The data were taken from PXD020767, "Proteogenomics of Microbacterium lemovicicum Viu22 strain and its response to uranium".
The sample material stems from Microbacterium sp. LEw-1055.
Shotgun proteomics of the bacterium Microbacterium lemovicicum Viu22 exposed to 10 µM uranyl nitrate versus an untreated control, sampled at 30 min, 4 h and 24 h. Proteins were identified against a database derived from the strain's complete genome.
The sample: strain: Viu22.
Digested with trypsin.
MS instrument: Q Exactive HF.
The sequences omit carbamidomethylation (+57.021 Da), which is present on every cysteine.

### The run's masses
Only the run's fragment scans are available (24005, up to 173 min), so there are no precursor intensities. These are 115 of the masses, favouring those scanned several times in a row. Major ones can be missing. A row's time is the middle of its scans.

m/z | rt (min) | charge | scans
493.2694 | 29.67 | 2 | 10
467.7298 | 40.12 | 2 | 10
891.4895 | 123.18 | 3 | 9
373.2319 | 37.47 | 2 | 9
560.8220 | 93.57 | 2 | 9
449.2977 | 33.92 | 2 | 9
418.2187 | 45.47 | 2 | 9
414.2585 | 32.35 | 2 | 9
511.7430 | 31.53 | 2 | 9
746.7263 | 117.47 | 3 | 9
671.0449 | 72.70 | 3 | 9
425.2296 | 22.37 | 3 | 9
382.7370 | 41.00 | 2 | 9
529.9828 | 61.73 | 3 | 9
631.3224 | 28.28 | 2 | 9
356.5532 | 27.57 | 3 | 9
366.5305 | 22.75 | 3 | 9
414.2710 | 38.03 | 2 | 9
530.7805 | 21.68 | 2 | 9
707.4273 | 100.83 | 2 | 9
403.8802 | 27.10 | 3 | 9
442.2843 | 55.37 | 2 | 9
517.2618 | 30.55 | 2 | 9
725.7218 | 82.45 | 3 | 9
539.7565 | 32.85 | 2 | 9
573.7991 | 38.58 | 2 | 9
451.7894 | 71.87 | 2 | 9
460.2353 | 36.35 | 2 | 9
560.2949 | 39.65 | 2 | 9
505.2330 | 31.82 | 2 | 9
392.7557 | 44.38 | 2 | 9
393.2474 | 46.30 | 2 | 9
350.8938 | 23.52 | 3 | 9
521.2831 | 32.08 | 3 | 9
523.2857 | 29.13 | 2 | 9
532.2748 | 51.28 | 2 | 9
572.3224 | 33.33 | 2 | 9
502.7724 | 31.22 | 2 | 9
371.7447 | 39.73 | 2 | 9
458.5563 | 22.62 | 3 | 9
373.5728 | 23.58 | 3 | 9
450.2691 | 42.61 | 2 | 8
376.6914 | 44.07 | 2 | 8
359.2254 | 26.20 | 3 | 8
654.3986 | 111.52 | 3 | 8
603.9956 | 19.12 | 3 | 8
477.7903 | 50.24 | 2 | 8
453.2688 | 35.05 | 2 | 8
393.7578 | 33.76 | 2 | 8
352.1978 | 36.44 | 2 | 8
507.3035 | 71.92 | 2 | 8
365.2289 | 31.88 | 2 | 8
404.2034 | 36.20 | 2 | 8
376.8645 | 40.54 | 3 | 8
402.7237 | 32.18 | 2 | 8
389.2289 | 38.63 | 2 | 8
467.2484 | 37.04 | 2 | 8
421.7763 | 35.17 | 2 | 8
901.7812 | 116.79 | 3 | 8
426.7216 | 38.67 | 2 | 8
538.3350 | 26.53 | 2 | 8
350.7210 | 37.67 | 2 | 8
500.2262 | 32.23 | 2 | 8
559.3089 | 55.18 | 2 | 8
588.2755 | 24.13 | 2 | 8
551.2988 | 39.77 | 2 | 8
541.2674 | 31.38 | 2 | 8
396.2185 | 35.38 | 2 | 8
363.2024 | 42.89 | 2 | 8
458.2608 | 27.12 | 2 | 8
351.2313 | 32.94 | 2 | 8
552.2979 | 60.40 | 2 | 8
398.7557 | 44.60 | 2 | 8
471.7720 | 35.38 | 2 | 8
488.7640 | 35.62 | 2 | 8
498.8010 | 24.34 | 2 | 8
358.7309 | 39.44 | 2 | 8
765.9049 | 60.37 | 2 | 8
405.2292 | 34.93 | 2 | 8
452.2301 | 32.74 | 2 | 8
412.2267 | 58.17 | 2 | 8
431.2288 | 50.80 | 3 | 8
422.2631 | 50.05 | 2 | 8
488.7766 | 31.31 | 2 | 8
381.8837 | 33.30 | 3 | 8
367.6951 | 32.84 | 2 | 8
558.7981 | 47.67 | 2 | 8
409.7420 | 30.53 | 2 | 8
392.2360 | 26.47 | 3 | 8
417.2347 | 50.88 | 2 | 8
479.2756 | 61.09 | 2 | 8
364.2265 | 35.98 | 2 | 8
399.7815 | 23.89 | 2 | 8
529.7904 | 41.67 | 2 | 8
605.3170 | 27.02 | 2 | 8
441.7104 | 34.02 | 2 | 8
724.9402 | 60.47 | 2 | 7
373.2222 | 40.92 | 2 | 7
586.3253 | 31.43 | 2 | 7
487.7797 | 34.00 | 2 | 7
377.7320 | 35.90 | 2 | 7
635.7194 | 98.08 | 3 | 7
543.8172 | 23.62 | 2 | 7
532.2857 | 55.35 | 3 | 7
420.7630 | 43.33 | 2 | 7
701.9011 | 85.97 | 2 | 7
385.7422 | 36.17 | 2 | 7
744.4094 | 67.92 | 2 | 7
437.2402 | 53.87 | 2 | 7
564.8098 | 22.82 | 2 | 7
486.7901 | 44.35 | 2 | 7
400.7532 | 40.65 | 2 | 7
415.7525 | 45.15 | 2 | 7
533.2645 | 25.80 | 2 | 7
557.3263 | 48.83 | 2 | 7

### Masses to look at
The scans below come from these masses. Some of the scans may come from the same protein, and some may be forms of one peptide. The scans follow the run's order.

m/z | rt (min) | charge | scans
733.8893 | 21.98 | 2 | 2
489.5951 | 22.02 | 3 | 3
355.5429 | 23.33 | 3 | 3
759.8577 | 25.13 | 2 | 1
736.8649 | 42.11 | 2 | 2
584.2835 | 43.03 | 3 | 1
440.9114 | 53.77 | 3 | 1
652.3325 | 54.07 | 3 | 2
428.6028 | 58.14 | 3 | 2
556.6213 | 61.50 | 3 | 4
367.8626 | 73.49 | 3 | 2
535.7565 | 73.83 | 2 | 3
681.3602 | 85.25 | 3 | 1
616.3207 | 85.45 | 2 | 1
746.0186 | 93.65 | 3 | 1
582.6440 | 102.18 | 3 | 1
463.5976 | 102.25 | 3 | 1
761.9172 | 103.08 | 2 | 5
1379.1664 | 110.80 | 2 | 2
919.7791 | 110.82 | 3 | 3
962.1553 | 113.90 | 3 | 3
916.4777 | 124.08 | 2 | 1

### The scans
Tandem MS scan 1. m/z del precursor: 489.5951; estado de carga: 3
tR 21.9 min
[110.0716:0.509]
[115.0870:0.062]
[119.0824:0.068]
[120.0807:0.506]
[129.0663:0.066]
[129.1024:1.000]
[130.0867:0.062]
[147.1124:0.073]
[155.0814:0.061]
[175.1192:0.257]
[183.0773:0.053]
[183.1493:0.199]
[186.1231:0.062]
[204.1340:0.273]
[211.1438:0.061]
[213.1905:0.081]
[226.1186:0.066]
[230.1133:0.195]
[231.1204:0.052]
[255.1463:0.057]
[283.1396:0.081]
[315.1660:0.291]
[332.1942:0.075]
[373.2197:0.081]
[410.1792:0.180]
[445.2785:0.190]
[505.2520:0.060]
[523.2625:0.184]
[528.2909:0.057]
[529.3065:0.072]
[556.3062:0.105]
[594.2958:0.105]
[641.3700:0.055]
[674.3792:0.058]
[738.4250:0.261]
Interpretation: TGGHGIAQATQLQGK
Confidence: near certain
Explained peaks: 110.0716 is immonium H; 129.1024 is y1-H2O; 130.0867 is y1-NH3; 147.1124 is y1; 186.1231 is y2-H2O; 204.1340 is y2; 230.1133 is int TQ; 315.1660 is y3-NH3; 332.1942 is y3; 373.2197 is y7^2+; 410.1792 is b5; 445.2785 is y4; 505.2520 is b6-H2O; 523.2625 is b6; 529.3065 is y10^2+; 556.3062 is y5-NH3; 594.2958 is b7; 674.3792 is y6

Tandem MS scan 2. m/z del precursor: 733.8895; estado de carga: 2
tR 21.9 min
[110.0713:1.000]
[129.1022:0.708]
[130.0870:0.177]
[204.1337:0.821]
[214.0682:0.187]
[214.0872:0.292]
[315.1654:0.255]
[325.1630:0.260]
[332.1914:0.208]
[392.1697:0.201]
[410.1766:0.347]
The same neutral mass as scan 1, at another charge and at about the same time. Recurring here: scan 1's b5, y2 and y3.
Interpretation: TGGHGIAQATQLQGK
Confidence: toss-up
Explained peaks: 110.0713 is immonium H; 129.1022 is y1-H2O; 130.0870 is y1-NH3; 204.1337 is y2; 315.1654 is y3-NH3; 332.1914 is y3; 392.1697 is b5-H2O; 410.1766 is b5

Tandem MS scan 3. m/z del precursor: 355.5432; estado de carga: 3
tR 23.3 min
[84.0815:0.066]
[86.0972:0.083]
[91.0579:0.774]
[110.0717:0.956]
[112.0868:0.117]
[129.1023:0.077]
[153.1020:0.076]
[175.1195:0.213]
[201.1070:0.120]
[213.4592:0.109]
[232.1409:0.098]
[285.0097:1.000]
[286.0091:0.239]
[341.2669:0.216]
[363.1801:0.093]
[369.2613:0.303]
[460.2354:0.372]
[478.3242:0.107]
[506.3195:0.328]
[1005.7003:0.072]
Interpretation: RLVHVPMGR
Confidence: near certain
From: Short-chain dehydrogenase (NS220_10155, A0A147EWI4, Microbacterium testaceum)
Explained peaks: 86.0972 is immonium L/I; 110.0717 is immonium H; 112.0868 is immonium R-NH3; 175.1195 is y1; 232.1409 is y2; 341.2669 is a3; 363.1801 is y3; 369.2613 is b3; 460.2354 is y4; 478.3242 is a4; 506.3195 is b4

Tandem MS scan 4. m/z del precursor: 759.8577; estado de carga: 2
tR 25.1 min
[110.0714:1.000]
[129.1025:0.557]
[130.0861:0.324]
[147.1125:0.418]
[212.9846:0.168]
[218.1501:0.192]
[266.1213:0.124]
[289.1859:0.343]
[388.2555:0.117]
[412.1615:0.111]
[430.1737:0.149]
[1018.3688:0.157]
Interpretation: EYHQESDEIVAAK
Confidence: near certain
Explained peaks: 110.0714 is immonium H; 129.1025 is y1-H2O; 130.0861 is y1-NH3; 147.1125 is y1; 218.1501 is y2; 289.1859 is y3; 388.2555 is y4; 412.1615 is b3-H2O; 430.1737 is b3; 1018.3688 is b8

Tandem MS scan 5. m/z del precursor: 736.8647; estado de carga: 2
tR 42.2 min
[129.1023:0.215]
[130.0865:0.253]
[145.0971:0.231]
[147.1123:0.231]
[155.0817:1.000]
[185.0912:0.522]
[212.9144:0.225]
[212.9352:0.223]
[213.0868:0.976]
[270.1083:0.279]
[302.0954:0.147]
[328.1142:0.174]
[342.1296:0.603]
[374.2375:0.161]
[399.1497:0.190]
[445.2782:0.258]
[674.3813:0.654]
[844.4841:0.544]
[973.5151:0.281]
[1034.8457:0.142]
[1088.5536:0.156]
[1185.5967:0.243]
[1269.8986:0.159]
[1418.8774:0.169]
Interpretation: ATDPDEGLTQANIK
Confidence: near certain
Explained peaks: 129.1023 is y1-H2O; 130.0865 is y1-NH3; 145.0971 is a2; 147.1123 is y1; 155.0817 is b2-H2O; 185.0912 is int DP-CO; 213.0868 is int DP; 270.1083 is b3-H2O; 302.0954 is int DEG; 328.1142 is int DPD; 342.1296 is int PDE; 374.2375 is y3; 399.1497 is int PDEG; 445.2782 is y4; 674.3813 is y6; 844.4841 is y8; 973.5151 is y9; 1088.5536 is y10; 1185.5967 is y11

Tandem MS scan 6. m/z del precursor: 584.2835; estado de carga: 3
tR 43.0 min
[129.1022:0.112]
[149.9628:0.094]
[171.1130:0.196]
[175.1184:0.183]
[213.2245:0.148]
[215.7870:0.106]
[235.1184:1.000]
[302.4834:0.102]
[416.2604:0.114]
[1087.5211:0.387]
Interpretation: IGVPHCPECGEVIQR
Confidence: very likely
Explained peaks: 171.1130 is b2; 175.1184 is y1; 416.2604 is y3; 1087.5211 is y9

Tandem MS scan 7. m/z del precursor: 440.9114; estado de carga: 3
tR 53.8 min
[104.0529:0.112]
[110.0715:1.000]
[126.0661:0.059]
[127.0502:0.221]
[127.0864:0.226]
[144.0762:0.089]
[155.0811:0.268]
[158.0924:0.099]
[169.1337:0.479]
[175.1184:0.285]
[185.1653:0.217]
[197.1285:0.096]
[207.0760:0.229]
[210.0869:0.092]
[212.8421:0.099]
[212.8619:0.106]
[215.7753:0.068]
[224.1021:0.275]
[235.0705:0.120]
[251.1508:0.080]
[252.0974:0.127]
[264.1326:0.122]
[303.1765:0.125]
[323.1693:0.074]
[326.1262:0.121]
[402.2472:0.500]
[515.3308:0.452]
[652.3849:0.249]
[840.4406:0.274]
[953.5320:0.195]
Interpretation: NGPVLGMHLVGAR
Confidence: near certain
Explained peaks: 104.0529 is immonium M; 110.0715 is immonium H; 127.0864 is int GP-CO; 144.0762 is a2; 155.0811 is int GP; 158.0924 is y1-NH3; 169.1337 is int PV-CO; 175.1184 is y1; 197.1285 is int PV; 251.1508 is int HL; 252.0974 is b3-NH3; 303.1765 is y3; 326.1262 is int GMH; 402.2472 is y4; 515.3308 is y5; 652.3849 is y6; 840.4406 is y8; 953.5320 is y9

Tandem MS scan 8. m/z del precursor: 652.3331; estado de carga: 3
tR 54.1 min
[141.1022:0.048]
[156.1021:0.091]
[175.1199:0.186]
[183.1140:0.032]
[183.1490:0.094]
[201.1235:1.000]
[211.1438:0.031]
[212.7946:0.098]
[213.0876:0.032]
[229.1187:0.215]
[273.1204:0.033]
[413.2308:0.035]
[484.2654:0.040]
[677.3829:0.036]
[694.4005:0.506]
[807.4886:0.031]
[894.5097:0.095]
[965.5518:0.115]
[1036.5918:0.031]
Interpretation: DIETTGNTSAASIPLATHR
Confidence: near certain
From: Beta-ketoacyl-[acyl-carrier-protein] synthase III (fabH, A0A147EUZ4, Microbacterium testaceum)
Explained peaks: 175.1199 is y1; 183.1490 is int IP-CO; 201.1235 is a2; 211.1438 is int IP; 229.1187 is b2; 273.1204 is int TGN; 413.2308 is y3; 484.2654 is y4; 677.3829 is y6-NH3; 694.4005 is y6; 807.4886 is y7; 894.5097 is y8; 965.5518 is y9; 1036.5918 is y10

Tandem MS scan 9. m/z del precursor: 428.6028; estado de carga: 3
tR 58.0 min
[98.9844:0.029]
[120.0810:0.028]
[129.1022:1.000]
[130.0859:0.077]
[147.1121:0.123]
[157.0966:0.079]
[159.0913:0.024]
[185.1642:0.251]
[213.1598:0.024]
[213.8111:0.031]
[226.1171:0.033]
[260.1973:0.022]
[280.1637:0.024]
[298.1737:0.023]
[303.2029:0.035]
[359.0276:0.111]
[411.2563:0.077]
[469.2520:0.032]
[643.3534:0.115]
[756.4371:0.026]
Interpretation: no peptide assigned

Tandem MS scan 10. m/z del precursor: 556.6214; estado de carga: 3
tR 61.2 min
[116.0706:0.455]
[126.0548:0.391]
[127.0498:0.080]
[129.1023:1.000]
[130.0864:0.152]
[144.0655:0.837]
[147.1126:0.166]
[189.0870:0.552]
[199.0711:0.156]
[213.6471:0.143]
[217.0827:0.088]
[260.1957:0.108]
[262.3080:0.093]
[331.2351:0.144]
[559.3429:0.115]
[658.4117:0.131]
Interpretation: DTGSAKFDSTVEVALK
Confidence: very likely
Explained peaks: 129.1023 is y1-H2O; 130.0864 is y1-NH3; 147.1126 is y1; 189.0870 is a2; 199.0711 is b2-H2O; 217.0827 is b2; 260.1957 is y2; 331.2351 is y3; 559.3429 is y5; 658.4117 is y6

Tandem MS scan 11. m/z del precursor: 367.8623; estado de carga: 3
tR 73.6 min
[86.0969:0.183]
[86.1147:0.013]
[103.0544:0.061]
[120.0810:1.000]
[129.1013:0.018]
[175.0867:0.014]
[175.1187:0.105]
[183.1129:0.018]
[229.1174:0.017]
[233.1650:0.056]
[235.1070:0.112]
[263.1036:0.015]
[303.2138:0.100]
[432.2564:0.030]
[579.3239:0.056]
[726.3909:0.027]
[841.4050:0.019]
Interpretation: FLDFFEKR
Confidence: near certain
Explained peaks: 86.0969 is immonium L/I; 120.0810 is immonium F; 175.1187 is y1; 229.1174 is int LD; 233.1650 is a2; 235.1070 is int DF-CO; 263.1036 is int DF; 303.2138 is y2; 432.2564 is y3; 579.3239 is y4; 726.3909 is y5

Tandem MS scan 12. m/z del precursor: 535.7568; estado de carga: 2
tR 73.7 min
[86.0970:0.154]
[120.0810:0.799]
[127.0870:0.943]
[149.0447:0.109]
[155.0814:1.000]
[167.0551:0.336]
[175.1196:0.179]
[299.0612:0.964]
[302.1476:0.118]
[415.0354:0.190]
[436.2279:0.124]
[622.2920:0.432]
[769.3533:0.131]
Interpretation: GPFFGEFGGR
Confidence: near certain
From: Tryptophan synthase beta chain (trpB, A0AAJ5VEG7, Microbacterium maritypicum)
Explained peaks: 120.0810 is immonium F; 127.0870 is a2; 155.0814 is b2; 175.1196 is y1; 302.1476 is b3; 436.2279 is y4; 622.2920 is y6; 769.3533 is y7

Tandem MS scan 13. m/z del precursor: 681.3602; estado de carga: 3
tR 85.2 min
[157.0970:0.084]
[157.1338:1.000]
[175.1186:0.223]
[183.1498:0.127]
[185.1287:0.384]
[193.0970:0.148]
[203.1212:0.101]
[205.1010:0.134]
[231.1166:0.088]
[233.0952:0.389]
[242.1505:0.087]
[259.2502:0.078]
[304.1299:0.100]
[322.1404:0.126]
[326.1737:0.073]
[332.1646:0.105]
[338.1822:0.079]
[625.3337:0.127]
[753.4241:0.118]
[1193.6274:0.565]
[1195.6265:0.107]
Interpretation: ALGYTMVLPLDDKYSVTR
Confidence: very likely
From: ATP-dependent zinc metalloprotease FtsH (ftsH, A0A147EZ63, Microbacterium testaceum)
Explained peaks: 157.1338 is a2; 175.1186 is y1; 185.1287 is b2; 203.1212 is int MV-CO; 205.1010 is int TM-CO; 231.1166 is int MV; 233.0952 is int TM; 242.1505 is b3; 304.1299 is int GYT-H2O; 322.1404 is int GYT; 326.1737 is int PLD; 332.1646 is int TMV; 625.3337 is y5; 753.4241 is y6; 1193.6274 is y10

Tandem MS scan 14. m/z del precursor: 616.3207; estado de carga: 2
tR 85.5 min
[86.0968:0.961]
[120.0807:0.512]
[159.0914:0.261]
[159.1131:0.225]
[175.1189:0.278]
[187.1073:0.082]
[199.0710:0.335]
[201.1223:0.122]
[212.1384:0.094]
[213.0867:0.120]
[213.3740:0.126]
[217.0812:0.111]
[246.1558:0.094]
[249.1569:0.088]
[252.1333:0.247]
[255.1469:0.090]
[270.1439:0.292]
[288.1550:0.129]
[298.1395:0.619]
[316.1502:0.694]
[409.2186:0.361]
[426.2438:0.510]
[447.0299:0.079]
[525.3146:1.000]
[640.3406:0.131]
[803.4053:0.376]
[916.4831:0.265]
Interpretation: [Acetyl]-SSVLYDVPGPR
Confidence: near certain
From: Amino acid ABC transporter permease (MTE01_06420, A0A4Y3QIA1, Microbacterium testaceum)
Explained peaks: 86.0968 is immonium L/I; 159.1131 is int SV-CO; 175.1189 is y1; 187.1073 is int SV; 199.0710 is b2-H2O; 217.0812 is b2; 252.1333 is int PGP; 255.1469 is y2-NH3; 288.1550 is a3; 298.1395 is b3-H2O; 316.1502 is b3; 409.2186 is y4-NH3; 426.2438 is y4; 525.3146 is y5; 640.3406 is y6; 803.4053 is y7; 916.4831 is y8

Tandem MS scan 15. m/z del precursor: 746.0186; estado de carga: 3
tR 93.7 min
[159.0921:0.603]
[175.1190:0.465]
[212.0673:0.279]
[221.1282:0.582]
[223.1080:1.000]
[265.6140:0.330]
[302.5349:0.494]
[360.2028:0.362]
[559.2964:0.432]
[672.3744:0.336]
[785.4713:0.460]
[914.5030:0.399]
Interpretation: TFMPTAQDEDWELLQAGQR
Confidence: very likely
Explained peaks: 159.0921 is immonium W; 175.1190 is y1; 221.1282 is a2; 360.2028 is y3; 559.2964 is y5; 672.3744 is y6; 785.4713 is y7; 914.5030 is y8

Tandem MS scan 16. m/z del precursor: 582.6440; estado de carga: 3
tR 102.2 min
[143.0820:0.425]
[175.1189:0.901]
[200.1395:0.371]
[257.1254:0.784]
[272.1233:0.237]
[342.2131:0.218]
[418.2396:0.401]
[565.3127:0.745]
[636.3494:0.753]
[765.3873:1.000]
Interpretation: AANIVGDVAAVEAFTAAR
Confidence: very likely
Explained peaks: 143.0820 is b2; 175.1189 is y1; 257.1254 is b3; 272.1233 is int VGD; 418.2396 is y4; 565.3127 is y5; 636.3494 is y6; 765.3873 is y7

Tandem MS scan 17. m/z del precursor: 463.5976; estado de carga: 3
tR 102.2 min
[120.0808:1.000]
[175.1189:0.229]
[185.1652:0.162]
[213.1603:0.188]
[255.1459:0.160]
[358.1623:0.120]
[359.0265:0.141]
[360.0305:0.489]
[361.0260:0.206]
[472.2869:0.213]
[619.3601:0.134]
Interpretation: VLIEDLSFSLPR
Confidence: very likely
Explained peaks: 120.0808 is immonium F; 175.1189 is y1; 185.1652 is a2; 213.1603 is b2; 255.1459 is y2-NH3; 358.1623 is int IED; 472.2869 is y4; 619.3601 is y5

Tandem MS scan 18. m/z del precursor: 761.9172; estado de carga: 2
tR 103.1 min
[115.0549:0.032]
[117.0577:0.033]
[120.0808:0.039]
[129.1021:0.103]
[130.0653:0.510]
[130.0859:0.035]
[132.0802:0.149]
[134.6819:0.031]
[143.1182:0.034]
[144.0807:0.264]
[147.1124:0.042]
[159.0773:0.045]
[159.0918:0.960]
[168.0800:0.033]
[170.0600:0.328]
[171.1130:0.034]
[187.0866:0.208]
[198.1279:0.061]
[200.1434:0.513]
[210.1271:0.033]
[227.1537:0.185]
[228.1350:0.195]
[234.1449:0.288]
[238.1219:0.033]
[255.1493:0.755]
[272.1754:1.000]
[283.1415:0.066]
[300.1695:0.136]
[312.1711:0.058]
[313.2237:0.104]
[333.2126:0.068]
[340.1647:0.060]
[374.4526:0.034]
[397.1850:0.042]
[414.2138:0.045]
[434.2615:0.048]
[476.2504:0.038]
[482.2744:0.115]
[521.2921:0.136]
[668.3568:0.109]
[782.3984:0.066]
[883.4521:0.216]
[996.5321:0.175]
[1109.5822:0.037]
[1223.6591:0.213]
Interpretation: WLGGLLTNFSTVSK
Confidence: near certain
Explained peaks: 120.0808 is immonium F; 129.1021 is y1-H2O; 130.0859 is y1-NH3; 143.1182 is int LG-CO; 147.1124 is y1; 159.0918 is immonium W; 171.1130 is int LG; 228.1350 is int LGG; 234.1449 is y2; 272.1754 is a2; 300.1695 is b2; 333.2126 is y3; 414.2138 is b4; 434.2615 is y4; 476.2504 is int LTNF; 521.2921 is y5; 668.3568 is y6; 782.3984 is y7; 883.4521 is y8; 996.5321 is y9; 1223.6591 is y12

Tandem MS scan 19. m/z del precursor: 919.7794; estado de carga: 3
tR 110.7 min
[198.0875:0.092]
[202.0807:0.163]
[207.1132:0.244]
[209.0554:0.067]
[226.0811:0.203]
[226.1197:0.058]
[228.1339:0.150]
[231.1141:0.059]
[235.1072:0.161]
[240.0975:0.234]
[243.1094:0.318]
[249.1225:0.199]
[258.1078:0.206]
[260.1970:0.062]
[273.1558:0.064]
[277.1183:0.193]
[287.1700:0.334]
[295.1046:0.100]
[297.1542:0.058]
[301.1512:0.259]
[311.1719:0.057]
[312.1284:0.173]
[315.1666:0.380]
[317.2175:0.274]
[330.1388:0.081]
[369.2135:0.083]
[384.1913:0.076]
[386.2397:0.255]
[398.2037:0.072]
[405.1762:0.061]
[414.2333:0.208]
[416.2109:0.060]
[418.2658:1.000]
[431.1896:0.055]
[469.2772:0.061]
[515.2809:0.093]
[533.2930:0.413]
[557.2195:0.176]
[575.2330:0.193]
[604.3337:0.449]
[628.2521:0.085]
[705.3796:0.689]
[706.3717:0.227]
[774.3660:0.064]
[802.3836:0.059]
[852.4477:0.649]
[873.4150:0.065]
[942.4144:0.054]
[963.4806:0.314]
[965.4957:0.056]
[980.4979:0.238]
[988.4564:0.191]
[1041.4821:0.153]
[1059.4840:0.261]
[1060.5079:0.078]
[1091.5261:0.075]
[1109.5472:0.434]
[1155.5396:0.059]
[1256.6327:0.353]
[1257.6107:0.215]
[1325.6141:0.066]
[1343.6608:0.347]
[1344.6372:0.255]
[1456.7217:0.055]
Interpretation: VSGGITGTEADALNQSFEQFTADTGIK
Confidence: near certain
Explained peaks: 202.0807 is int SGG; 207.1132 is int SF-CO; 226.1197 is b3-H2O; 228.1339 is int LN; 231.1141 is int FT-H2O; 235.1072 is int SF; 240.0975 is int EQ-H2O; 243.1094 is int NQ; 249.1225 is int FT; 258.1078 is int EQ; 260.1970 is y2; 273.1558 is a4; 277.1183 is int FE; 301.1512 is b4; 312.1284 is int NQS-H2O; 315.1666 is int SGGI; 317.2175 is y3; 330.1388 is int NQS; 386.2397 is a5; 405.1762 is int FEQ; 414.2333 is b5; 418.2658 is y4; 515.2809 is b6; 533.2930 is y5; 604.3337 is y6; 705.3796 is y7; 802.3836 is b9; 852.4477 is y8; 873.4150 is b10; 963.4806 is y9-NH3; 980.4979 is y9; 988.4564 is b11; 1041.4821 is b12-H2O; 1059.4840 is b12; 1091.5261 is y10-H2O; 1109.5472 is y10; 1256.6327 is y11; 1257.6107 is y24^2+; 1325.6141 is y12-H2O; 1343.6608 is y12

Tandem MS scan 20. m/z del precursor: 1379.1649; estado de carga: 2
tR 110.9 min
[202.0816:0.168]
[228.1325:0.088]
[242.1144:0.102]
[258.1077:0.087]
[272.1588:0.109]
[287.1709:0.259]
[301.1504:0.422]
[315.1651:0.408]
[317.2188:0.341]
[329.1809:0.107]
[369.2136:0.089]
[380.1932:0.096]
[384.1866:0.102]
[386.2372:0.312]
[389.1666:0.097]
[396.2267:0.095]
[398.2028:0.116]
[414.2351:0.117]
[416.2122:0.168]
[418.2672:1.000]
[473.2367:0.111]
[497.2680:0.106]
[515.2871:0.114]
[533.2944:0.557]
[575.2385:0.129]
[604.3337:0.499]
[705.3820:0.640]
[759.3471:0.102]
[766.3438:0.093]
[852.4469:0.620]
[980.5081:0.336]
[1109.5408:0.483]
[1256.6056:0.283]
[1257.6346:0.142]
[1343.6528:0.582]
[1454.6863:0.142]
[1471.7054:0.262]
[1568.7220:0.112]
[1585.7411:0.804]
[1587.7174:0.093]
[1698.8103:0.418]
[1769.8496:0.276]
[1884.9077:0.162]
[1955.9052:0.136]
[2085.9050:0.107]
Same neutral mass as scan 19, in a different charge state and at about the same time. Shared peaks include that scan's y5, y6, y7, y8, y9, y10, y11 and y12.
Interpretation: VSGGITGTEADALNQSFEQFTADTGIK
Confidence: near certain
Explained peaks: 202.0816 is int SGG; 228.1325 is int LN; 258.1077 is int EQ; 272.1588 is int GIT; 301.1504 is b4; 315.1651 is int SGGI; 317.2188 is y3; 329.1809 is int GGIT; 386.2372 is a5; 389.1666 is int TGTE; 396.2267 is b5-H2O; 414.2351 is b5; 418.2672 is y4; 497.2680 is b6-H2O; 515.2871 is b6; 533.2944 is y5; 604.3337 is y6; 705.3820 is y7; 852.4469 is y8; 980.5081 is y9; 1109.5408 is y10; 1256.6056 is y11; 1343.6528 is y12; 1454.6863 is y13-NH3; 1471.7054 is y13; 1568.7220 is y14-NH3; 1585.7411 is y14; 1698.8103 is y15; 1769.8496 is y16; 1884.9077 is y17; 1955.9052 is y18

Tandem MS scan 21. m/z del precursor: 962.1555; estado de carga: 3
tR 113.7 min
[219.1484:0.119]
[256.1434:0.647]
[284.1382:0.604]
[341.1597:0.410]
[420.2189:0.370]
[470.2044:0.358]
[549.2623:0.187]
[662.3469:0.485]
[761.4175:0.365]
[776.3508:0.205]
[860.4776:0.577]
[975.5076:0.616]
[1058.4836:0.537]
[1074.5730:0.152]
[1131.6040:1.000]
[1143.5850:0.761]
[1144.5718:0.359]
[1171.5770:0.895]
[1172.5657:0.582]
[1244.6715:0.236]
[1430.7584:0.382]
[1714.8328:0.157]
Interpretation: VFEERDPANLPWGELGVDVVIESTGR
Confidence: near certain
Explained peaks: 219.1484 is a2; 256.1434 is int PW-CO; 284.1382 is int PW; 341.1597 is int PWG; 420.2189 is y4; 470.2044 is int PWGE; 549.2623 is y5; 662.3469 is y6; 761.4175 is y7; 776.3508 is b6; 860.4776 is y8; 975.5076 is y9; 1058.4836 is b9; 1074.5730 is y10; 1131.6040 is y11; 1171.5770 is b10; 1244.6715 is y12; 1430.7584 is y14

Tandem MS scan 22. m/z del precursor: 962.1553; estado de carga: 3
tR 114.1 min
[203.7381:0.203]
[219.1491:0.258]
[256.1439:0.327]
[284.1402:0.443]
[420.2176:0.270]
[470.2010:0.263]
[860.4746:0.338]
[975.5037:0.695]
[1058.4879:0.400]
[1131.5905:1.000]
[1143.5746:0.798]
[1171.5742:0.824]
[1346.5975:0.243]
The same precursor as scan 21 and at about the same time. Recurring here: that scan's b9, b10, y4, y8, y9 and y11.
Interpretation: VFEERDPANLPWGELGVDVVIESTGR
Confidence: toss-up
Explained peaks: 219.1491 is a2; 256.1439 is int PW-CO; 284.1402 is int PW; 420.2176 is y4; 470.2010 is int PWGE; 860.4746 is y8; 975.5037 is y9; 1058.4879 is b9; 1131.5905 is y11; 1143.5746 is a10; 1171.5742 is b10

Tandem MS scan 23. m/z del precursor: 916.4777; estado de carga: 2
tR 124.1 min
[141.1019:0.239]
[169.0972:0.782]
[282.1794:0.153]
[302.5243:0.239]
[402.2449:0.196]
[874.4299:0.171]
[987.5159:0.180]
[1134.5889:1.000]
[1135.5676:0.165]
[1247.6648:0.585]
Interpretation: ESSPAIIFIDEIDAVGR
Confidence: very likely
From: ATP-dependent zinc metalloprotease FtsH (ftsH, A0A147EZ63, Microbacterium testaceum)
Explained peaks: 141.1019 is int PA-CO; 169.0972 is int PA; 402.2449 is y4; 874.4299 is y8; 987.5159 is y9; 1134.5889 is y10; 1247.6648 is y11

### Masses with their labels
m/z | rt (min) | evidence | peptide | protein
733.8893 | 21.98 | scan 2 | TGGHGIAQATQLQGK (uncertain) | -
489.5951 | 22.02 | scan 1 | TGGHGIAQATQLQGK | -
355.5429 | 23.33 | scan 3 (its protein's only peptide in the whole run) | RLVHVPMGR | Short-chain dehydrogenase (A0A147EWI4) (rests on one peptide)
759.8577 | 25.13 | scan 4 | EYHQESDEIVAAK | -
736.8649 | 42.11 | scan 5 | ATDPDEGLTQANIK | -
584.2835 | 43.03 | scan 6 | IGVPHCPECGEVIQR | -
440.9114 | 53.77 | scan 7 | NGPVLGMHLVGAR | -
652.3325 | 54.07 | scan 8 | DIETTGNTSAASIPLATHR | fabH
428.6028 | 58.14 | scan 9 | no label | -
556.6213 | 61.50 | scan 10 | DTGSAKFDSTVEVALK | -
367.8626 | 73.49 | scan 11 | FLDFFEKR | -
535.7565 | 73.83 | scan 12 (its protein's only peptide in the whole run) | GPFFGEFGGR | trpB (rests on one peptide)
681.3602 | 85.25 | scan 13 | ALGYTMVLPLDDKYSVTR | ftsH
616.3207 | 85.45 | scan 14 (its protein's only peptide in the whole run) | [Acetyl]-SSVLYDVPGPR | Amino acid ABC transporter permease (A0A4Y3QIA1) (rests on one peptide)
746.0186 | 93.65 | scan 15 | TFMPTAQDEDWELLQAGQR | -
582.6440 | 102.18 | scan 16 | AANIVGDVAAVEAFTAAR | -
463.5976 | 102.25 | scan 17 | VLIEDLSFSLPR | -
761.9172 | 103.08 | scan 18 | WLGGLLTNFSTVSK | -
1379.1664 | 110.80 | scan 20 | VSGGITGTEADALNQSFEQFTADTGIK | -
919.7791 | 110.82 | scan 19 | VSGGITGTEADALNQSFEQFTADTGIK | -
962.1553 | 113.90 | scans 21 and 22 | VFEERDPANLPWGELGVDVVIESTGR | -
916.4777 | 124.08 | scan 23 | ESSPAIIFIDEIDAVGR | ftsH

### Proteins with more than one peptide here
- Scans 13 and 23: 2 peptides of ATP-dependent zinc metalloprotease FtsH (ftsH, A0A147EZ63, Microbacterium testaceum). These scans cover residues 254-270 and 454-471 of its 667 residues.